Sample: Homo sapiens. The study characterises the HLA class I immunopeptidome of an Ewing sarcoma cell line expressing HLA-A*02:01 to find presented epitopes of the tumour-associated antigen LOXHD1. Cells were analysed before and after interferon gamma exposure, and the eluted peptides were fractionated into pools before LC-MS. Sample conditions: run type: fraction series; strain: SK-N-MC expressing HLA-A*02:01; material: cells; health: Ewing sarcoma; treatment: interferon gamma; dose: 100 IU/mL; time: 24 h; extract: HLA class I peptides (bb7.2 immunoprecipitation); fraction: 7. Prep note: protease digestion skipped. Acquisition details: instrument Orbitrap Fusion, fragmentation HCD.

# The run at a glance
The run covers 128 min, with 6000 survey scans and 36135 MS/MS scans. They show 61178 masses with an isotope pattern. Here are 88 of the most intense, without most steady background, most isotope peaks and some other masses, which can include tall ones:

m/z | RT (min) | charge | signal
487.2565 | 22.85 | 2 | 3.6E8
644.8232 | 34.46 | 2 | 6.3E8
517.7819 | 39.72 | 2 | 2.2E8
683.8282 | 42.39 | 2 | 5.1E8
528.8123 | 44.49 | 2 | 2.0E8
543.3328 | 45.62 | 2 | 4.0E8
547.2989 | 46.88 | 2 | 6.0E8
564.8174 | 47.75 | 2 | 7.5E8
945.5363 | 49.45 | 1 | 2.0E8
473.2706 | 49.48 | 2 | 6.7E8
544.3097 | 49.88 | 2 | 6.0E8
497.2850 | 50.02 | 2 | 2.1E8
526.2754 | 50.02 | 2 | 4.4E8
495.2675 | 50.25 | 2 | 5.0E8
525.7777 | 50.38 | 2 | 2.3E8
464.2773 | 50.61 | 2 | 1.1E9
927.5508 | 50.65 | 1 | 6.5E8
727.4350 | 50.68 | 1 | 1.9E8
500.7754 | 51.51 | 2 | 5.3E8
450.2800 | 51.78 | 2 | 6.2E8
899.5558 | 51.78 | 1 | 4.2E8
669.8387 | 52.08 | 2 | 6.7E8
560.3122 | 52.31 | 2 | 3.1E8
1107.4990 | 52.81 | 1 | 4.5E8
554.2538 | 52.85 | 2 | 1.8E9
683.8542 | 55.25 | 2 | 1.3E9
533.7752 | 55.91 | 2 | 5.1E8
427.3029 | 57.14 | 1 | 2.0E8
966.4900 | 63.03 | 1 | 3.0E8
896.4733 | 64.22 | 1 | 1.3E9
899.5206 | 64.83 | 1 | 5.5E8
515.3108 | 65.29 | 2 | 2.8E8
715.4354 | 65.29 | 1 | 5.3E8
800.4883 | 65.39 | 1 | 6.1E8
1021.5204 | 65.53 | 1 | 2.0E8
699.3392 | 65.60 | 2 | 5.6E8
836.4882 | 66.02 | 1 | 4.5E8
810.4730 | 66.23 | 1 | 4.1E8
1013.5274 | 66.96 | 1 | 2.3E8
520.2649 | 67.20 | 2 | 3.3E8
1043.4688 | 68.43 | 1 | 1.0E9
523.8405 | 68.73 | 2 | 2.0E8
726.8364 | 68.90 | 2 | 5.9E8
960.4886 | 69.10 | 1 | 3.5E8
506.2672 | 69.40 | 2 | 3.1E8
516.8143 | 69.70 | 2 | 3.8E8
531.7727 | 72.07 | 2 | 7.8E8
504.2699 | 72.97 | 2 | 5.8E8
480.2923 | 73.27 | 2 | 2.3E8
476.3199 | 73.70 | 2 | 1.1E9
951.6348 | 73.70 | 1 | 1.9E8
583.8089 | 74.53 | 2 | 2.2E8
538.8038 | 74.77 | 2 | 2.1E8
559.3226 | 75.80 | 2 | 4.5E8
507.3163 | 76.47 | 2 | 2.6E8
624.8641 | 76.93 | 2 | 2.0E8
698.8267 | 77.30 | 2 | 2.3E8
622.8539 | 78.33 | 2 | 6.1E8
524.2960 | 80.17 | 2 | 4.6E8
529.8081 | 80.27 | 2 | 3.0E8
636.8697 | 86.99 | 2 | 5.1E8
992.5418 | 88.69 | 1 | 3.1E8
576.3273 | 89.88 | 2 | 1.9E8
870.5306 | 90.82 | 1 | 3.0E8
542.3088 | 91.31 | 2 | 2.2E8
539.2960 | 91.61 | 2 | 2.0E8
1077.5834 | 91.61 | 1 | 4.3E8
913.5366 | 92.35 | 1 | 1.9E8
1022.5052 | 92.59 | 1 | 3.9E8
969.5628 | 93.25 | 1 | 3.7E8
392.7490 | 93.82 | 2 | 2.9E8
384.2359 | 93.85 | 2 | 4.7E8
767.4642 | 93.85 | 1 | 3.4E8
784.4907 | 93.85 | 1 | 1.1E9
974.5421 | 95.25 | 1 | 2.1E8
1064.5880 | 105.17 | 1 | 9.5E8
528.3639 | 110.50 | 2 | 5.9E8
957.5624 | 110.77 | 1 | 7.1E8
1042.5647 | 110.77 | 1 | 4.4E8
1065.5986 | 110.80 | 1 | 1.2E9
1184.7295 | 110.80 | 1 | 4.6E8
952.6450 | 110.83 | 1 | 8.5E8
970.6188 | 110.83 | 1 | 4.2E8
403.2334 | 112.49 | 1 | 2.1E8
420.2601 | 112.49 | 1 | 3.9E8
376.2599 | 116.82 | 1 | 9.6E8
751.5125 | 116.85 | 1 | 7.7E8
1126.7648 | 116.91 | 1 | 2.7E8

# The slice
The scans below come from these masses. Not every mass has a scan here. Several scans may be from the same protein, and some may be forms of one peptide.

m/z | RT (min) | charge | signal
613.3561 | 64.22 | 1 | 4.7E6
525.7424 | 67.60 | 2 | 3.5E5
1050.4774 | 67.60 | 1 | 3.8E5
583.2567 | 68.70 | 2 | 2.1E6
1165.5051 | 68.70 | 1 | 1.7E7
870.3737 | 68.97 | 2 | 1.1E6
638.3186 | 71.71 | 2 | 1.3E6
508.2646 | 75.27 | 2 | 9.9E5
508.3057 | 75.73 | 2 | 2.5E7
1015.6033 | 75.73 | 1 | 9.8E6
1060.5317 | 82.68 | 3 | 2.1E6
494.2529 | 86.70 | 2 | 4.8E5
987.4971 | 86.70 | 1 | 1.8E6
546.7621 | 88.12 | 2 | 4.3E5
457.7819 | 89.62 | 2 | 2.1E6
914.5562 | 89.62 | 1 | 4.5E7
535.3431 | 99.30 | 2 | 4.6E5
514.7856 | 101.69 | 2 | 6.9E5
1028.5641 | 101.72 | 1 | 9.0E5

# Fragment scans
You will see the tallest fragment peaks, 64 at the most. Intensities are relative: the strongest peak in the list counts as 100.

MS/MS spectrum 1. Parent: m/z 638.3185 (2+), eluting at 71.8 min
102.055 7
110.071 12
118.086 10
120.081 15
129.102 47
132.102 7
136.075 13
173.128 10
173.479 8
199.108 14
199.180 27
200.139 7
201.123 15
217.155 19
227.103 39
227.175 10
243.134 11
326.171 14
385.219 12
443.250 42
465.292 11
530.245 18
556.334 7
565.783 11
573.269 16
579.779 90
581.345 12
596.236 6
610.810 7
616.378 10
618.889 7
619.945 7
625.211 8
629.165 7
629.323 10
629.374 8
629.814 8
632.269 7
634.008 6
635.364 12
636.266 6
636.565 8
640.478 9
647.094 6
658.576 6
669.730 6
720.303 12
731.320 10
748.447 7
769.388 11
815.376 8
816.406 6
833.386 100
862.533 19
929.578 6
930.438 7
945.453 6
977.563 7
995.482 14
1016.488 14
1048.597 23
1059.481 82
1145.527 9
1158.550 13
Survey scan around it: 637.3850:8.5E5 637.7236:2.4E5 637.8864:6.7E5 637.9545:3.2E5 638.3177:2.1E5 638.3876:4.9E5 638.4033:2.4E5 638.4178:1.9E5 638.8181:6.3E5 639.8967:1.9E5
Proposed peptides:
#1 KM[Oxidation]WEELPEVV - confident, 98%
Source protein: D-beta-hydroxybutyrate dehydrogenase, mitochondrial (BDH1, Q02338)
Peak assignments:
102.055	imm(E)
118.086	y1
199.108	internal PE-CO
217.155	y2
227.103	internal PE
243.134	internal EL
326.171	internal PEV
443.250	y4
530.245	b8++
556.334	y5
579.779	b9++
720.303	b5
769.388	b6-CH4SO
815.376	b6-H2O
833.386	b6
930.438	b7
995.482	b8-CH4SO
1059.481	b8
1158.550	b9

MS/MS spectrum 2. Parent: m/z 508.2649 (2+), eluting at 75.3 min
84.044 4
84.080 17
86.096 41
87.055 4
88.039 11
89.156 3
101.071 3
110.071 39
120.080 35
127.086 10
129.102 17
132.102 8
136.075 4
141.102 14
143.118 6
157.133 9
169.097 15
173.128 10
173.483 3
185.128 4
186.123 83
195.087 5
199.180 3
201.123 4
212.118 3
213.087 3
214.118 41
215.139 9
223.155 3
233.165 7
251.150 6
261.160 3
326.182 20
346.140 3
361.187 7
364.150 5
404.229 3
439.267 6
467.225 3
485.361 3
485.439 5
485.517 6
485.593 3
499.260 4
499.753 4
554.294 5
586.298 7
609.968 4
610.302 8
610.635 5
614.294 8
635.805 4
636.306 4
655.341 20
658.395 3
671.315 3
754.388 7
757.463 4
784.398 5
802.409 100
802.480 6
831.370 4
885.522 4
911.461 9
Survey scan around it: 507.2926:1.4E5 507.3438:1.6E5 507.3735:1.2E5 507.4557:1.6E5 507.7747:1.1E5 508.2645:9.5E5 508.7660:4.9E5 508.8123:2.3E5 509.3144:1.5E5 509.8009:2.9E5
Proposed peptides:
#1 NVFTDLHGI - confident, 99%
Source protein: Aryl hydrocarbon receptor (AHR, P35869)
Peak assignments:
86.096	imm(L/I)
87.055	a1
88.039	imm(D)
110.071	imm(H)
120.080	imm(F)
132.102	y1
186.123	a2
195.087	internal HG
214.118	b2
223.155	internal LH-CO
251.150	internal LH
326.182	y3
346.140	internal FTD-H2O
361.187	b3
364.150	internal FTD
439.267	y4
467.225	internal TDLH
499.260	precursor-H2O++
499.753	precursor-NH3++
554.294	y5
655.341	y6
784.398	y7-H2O
802.409	y7

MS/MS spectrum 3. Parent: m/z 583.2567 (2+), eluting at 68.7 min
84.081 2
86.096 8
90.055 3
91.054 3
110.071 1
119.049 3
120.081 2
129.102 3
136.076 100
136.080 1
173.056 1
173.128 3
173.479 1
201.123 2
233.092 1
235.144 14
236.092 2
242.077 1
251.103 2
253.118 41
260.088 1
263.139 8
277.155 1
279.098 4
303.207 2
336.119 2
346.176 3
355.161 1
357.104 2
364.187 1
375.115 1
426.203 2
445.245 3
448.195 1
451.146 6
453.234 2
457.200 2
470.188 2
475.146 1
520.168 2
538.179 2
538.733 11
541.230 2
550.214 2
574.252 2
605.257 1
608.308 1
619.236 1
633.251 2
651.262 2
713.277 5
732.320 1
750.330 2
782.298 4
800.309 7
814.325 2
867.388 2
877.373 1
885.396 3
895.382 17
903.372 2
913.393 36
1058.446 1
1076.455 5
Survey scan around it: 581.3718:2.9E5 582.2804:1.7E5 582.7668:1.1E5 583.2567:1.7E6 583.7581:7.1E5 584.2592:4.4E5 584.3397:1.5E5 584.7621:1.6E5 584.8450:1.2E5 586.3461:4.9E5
Proposed peptides:
#1 YVYDGDSIYA - confident, 99%
Source protein: Attractin (ATRN, O75882) (or a close relative)
Peak assignments:
86.096	imm(L/I)
90.055	y1
136.076	imm(Y)
173.056	internal DG
173.128	internal SI-CO
201.123	internal SI
235.144	a2
242.077	internal GDS-H2O
251.103	internal YD-CO
253.118	y2
260.088	internal GDS
263.139	b2
277.155	internal IY
279.098	internal YD
336.119	internal YDG
346.176	internal SIY-H2O
364.187	internal SIY
375.115	internal DGDS
426.203	b3
451.146	internal YDGD
453.234	y4
541.230	b4
574.252	precursor-H2O++
713.277	b6
782.298	b7-H2O
800.309	b7
885.396	a8
895.382	b8-H2O
903.372	y8
913.393	b8
1058.446	b9-H2O
1076.455	b9

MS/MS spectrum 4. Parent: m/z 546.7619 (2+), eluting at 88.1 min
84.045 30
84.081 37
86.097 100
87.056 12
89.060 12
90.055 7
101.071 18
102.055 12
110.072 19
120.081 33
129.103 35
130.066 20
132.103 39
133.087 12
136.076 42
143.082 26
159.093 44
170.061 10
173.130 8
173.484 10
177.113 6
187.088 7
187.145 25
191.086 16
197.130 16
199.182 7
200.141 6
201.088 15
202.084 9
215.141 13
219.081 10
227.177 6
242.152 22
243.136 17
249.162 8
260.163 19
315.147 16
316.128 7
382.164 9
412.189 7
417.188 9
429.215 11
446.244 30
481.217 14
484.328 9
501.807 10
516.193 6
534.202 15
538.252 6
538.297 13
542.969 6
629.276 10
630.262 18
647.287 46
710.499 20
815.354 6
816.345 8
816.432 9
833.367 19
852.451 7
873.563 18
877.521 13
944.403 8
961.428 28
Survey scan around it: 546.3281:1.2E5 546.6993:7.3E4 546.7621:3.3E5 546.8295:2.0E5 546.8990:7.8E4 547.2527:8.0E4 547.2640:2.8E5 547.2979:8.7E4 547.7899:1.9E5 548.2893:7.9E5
Proposed peptides:
#1 SMNSNIWQI - confident, 99%
Source protein: TELO2-interacting protein 1 homolog (TTI1, O43156)
Peak assignments:
84.045	imm(Q-NH3)
86.097	imm(L/I)
87.056	imm(N)
101.071	imm(Q)
132.103	y1
159.093	imm(W)
191.086	a2
202.084	internal NS
219.081	b2
242.152	y2-H2O
243.136	y2-NH3
260.163	y2
315.147	internal WQ
316.128	internal NSN
429.215	y3-NH3
446.244	y3
516.193	b5-H2O
534.202	b5
538.252	precursor-NH3++
629.276	b6-H2O
630.262	b6-NH3
647.287	b6
815.354	b7-H2O
816.345	b7-NH3
833.367	b7
944.403	b8-NH3
961.428	b8
Looks chimeric with: TLLRLLYEA, charge 2, m/z 546.33; its peaks: y1 90.055, b2 215.141, y3 382.164, b4 484.328, b6 710.499, b7 873.563, y7 877.521

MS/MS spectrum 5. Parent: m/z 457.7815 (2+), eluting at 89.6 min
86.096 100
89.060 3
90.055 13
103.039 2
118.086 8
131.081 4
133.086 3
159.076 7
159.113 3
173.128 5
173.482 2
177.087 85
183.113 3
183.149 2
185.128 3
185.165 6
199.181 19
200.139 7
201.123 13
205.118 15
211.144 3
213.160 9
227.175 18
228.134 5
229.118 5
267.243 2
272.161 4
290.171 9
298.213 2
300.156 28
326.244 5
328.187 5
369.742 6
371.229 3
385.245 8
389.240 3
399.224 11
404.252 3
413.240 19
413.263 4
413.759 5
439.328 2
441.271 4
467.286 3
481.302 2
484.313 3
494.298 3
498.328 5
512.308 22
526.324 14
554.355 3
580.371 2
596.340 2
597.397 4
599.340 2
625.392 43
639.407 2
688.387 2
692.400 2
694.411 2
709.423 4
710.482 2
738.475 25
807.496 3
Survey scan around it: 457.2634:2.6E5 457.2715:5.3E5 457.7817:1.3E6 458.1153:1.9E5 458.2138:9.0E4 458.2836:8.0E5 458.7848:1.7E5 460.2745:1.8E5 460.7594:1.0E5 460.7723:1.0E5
Proposed peptides:
#1 ILADIVISA - confident, 99%
Source protein: Bifunctional methylenetetrahydrofolate dehydrogenase/cyclohydrolase, mitochondrial (MTHFD2, P13995)
Peak assignments:
86.096	imm(L/I)
90.055	y1
159.076	y2-H2O
173.128	internal IS-CO
177.087	y2
183.113	internal IS-H2O
185.128	internal LA
185.165	internal IV-CO
199.181	a2
201.123	internal IS
213.160	internal IV
227.175	b2
229.118	internal DI
272.161	y3-H2O
290.171	y3
298.213	b3
300.156	internal LAD
326.244	internal IVI
328.187	internal DIV
371.229	y4-H2O
385.245	a4
389.240	y4
399.224	internal ADIV
413.240	b4
441.271	internal DIVI
484.313	y5-H2O
498.328	a5
526.324	b5
597.397	a6
599.340	y6-H2O
625.392	b6
688.387	y7
710.482	a7
738.475	b7
807.496	b8-H2O

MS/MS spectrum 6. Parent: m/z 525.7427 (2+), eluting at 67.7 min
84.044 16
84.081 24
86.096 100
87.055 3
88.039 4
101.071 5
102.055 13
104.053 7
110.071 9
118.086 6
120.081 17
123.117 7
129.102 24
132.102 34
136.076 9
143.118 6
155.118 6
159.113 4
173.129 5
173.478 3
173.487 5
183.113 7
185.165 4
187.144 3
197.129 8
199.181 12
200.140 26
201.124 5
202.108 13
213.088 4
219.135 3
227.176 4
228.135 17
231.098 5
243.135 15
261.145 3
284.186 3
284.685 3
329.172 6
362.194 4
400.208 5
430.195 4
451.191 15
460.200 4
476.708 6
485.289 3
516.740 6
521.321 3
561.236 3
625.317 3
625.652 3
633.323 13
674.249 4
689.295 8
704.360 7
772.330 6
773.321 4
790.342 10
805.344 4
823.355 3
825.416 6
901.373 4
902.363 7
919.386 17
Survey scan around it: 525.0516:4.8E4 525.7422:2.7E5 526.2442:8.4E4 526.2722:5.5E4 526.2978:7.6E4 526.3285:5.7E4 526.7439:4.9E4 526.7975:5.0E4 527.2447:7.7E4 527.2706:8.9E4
Proposed peptides:
#1 NLSDMQTEI - confident, 99%
Source protein: Vesicle-trafficking protein SEC22a (SEC22A, Q96IW7)
Peak assignments:
84.044	imm(E-H2O)
86.096	imm(L/I)
87.055	a1
88.039	imm(D)
101.071	imm(Q)
102.055	imm(E)
104.053	imm(M)
132.102	y1
173.129	internal LS-CO
183.113	internal LS-H2O
200.140	a2
201.124	internal LS
213.088	internal TE-H2O
228.135	b2
231.098	internal TE
243.135	y2-H2O
261.145	y2
362.194	y3
430.195	b4
516.740	precursor-H2O++
561.236	b5
689.295	b6
772.330	b7-H2O
773.321	b7-NH3
790.342	b7
805.344	y7-H2O
823.355	y7
901.373	b8-H2O
902.363	b8-NH3
919.386	b8

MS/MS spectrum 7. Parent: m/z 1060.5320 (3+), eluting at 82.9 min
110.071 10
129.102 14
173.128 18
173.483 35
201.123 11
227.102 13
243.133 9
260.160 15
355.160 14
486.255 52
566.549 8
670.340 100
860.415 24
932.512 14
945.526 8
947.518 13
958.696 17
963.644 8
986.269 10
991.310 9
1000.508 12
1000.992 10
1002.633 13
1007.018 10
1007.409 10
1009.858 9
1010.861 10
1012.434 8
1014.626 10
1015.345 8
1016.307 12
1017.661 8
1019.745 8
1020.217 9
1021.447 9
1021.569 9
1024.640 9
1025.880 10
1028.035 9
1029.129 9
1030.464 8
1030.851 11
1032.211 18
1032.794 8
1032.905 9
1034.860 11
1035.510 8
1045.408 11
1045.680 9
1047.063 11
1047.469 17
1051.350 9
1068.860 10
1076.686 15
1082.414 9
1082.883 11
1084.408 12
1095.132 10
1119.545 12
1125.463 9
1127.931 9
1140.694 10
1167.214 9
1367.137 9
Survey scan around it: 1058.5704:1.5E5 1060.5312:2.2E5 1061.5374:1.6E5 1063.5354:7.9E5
Proposed peptides: unassigned

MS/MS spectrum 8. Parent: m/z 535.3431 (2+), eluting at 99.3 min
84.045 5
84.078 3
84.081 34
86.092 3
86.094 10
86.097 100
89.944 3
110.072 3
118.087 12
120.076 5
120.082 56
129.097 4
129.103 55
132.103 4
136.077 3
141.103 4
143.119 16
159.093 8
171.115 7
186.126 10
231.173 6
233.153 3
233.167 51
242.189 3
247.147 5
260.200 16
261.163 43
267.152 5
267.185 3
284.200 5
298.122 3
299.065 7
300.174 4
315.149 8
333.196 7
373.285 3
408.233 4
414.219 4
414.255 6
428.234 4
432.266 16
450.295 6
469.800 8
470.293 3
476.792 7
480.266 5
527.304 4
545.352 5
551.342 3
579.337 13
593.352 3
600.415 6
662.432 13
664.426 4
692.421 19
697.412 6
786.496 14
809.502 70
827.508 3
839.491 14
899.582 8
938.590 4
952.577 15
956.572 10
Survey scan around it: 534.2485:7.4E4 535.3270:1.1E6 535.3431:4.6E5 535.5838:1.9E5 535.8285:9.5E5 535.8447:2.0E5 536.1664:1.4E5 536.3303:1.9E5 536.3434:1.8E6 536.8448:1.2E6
Proposed peptides:
#1 GLLWQVIKI - confident, 99%
Source protein: Plastin-2 (LCP1, P13796)
Peak assignments:
84.045	imm(Q-NH3)
84.081	imm(K-NH3)
86.097	imm(L/I)
132.103	y1
143.119	a2
159.093	imm(W)
171.115	b2
242.189	y2-H2O
260.200	y2
284.200	b3
373.285	y3
414.219	internal WQV
428.234	internal LWQ
450.295	y7++
469.800	b8++
527.304	internal LWQV
600.415	y5
697.412	b6
786.496	y6
899.582	y7
938.590	b8

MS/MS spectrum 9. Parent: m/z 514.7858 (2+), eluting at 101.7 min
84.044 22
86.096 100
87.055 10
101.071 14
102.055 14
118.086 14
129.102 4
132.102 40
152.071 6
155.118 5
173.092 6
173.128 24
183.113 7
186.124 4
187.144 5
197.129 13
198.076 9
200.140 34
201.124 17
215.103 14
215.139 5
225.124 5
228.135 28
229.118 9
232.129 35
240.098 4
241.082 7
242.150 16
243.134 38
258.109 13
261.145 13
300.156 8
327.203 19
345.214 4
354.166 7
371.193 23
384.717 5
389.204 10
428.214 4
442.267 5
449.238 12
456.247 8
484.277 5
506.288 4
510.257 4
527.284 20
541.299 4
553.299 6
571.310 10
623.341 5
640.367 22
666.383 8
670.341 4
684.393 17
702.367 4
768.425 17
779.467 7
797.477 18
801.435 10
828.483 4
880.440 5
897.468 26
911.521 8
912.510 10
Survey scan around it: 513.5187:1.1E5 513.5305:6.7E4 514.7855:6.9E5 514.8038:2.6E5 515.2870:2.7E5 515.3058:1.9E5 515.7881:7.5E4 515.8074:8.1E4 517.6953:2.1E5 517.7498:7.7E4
Proposed peptides:
#1 NLVEALQEL - confident, 99%
Source protein: Transcription elongation factor A N-terminal and central domain-containing protein 2 (TCEANC2, Q96MN5)
Peak assignments:
84.044	imm(E-H2O)
86.096	imm(L/I)
87.055	a1
101.071	imm(Q)
102.055	imm(E)
132.102	y1
200.140	a2
201.124	internal VE-CO
228.135	b2
229.118	internal VE
240.098	internal QE-H2O
242.150	internal LQ
243.134	y2-H2O
258.109	internal QE
261.145	y2
300.156	internal VEA
327.203	b3
371.193	y3-H2O
389.204	y3
456.247	b4
484.277	y4-H2O
510.257	b5-NH3
527.284	b5
623.341	b6-NH3
640.367	b6
702.367	y6
768.425	b7
801.435	y7
880.440	b8-NH3
897.468	b8

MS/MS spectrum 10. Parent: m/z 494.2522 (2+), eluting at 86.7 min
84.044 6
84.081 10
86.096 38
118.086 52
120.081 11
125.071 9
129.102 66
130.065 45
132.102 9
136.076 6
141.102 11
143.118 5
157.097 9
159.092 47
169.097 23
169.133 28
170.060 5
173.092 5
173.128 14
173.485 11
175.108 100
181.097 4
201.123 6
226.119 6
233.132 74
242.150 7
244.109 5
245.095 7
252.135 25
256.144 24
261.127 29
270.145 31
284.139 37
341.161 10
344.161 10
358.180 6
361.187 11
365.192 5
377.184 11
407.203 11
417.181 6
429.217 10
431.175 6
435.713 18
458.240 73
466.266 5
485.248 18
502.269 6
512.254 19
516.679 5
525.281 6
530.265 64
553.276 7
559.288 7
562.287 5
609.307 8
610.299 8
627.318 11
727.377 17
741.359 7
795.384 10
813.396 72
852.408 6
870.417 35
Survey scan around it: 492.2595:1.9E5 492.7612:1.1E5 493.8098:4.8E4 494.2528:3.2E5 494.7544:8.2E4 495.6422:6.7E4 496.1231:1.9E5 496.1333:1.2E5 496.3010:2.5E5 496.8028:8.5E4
Proposed peptides:
#1 M[Oxidation]LPATPWGV - confident, 99%
Source protein: Bifunctional methylenetetrahydrofolate dehydrogenase/cyclohydrolase, mitochondrial (MTHFD2, P13995)
Peak assignments:
86.096	imm(L/I)
118.086	y1
141.102	internal PA-CO
157.097	y2-H2O
159.092	imm(W)
169.097	internal PA
173.092	internal AT
175.108	y2
233.132	a2
244.109	internal WG
252.135	internal PAT-H2O
256.144	internal PW-CO
261.127	b2
270.145	internal PAT
284.139	internal PW
341.161	internal PWG
358.180	b3
361.187	y3
429.217	b4
458.240	y4
466.266	b5-CH4SO
485.248	precursor-H2O++
502.269	a5
512.254	b5-H2O
530.265	b5
553.276	internal PATPW
559.288	y5
609.307	b6-H2O
610.299	internal PATPWG
627.318	b6
727.377	y7
795.384	b7-H2O
813.396	b7
852.408	b8-H2O
870.417	b8

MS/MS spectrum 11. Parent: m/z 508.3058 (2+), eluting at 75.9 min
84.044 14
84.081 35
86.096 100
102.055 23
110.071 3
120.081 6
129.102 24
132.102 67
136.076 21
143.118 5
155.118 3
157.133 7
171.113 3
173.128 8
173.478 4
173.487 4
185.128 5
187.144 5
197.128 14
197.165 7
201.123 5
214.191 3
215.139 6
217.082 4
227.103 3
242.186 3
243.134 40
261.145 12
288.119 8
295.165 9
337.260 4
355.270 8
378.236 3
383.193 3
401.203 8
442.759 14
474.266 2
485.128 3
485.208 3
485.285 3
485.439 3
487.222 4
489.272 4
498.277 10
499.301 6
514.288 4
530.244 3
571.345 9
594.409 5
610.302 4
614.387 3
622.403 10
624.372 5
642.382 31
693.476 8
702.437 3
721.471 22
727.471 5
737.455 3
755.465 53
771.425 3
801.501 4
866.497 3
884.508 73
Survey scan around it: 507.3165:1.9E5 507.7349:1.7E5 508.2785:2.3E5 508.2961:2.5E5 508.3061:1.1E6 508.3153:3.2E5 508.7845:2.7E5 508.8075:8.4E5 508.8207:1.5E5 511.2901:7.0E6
Proposed peptides:
#1 KLLSEALEL - confident, 99%
Source protein: Transcription elongation factor A N-terminal and central domain-containing protein 2 (TCEANC2, Q96MN5)
Peak assignments:
84.044	imm(E-H2O)
84.081	imm(K-NH3)
86.096	imm(L/I)
102.055	imm(E)
132.102	y1
157.133	internal AL-CO
173.128	internal LS-CO
185.128	internal AL
201.123	internal LS
214.191	a2
217.082	internal SE
242.186	b2
243.134	y2-H2O
261.145	y2
288.119	internal SEA
337.260	b3-H2O
355.270	b3
378.236	b7++
401.203	internal LSEA
442.759	b8++
499.301	precursor-H2O++
571.345	b5
614.387	a6
624.372	b6-H2O
642.382	b6
727.471	a7
737.455	b7-H2O
755.465	b7
866.497	b8-H2O
884.508	b8

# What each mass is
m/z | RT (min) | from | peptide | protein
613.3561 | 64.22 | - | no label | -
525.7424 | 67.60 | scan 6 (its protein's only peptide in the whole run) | NLSDMQTEI | SEC22A (rests on one peptide)
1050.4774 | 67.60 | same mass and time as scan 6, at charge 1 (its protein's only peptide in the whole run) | NLSDMQTEI | SEC22A (rests on one peptide)
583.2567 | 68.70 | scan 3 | YVYDGDSIYA | ATRN (or a close relative)
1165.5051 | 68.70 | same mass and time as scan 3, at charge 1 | YVYDGDSIYA | ATRN (or a close relative)
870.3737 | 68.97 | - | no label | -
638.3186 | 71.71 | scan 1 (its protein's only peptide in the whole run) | KM[Oxidation]WEELPEVV | BDH1 (rests on one peptide)
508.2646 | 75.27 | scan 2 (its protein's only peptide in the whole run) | NVFTDLHGI | AHR (rests on one peptide)
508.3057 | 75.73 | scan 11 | KLLSEALEL | TCEANC2
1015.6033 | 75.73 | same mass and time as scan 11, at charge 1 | KLLSEALEL | TCEANC2
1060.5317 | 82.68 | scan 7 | no label | -
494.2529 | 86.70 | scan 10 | M[Oxidation]LPATPWGV | MTHFD2
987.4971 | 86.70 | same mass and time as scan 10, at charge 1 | M[Oxidation]LPATPWGV | MTHFD2
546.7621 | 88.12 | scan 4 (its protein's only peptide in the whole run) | SMNSNIWQI | TTI1 (rests on one peptide)
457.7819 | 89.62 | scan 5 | ILADIVISA | MTHFD2
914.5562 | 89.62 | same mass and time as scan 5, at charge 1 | ILADIVISA | MTHFD2
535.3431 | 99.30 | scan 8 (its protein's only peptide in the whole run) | GLLWQVIKI | LCP1 (rests on one peptide)
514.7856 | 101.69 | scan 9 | NLVEALQEL | TCEANC2
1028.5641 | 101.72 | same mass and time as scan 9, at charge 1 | NLVEALQEL | TCEANC2

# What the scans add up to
- Scans 5 and 10: 2 peptides of Bifunctional methylenetetrahydrofolate dehydrogenase/cyclohydrolase, mitochondrial (MTHFD2, P13995). These scans cover residues 172-180 and 245-253 of its 350 residues.
- Scans 9 and 11: 2 peptides of Transcription elongation factor A N-terminal and central domain-containing protein 2 (TCEANC2, Q96MN5). These scans cover residues 58-66 and 137-145 of its 208 residues.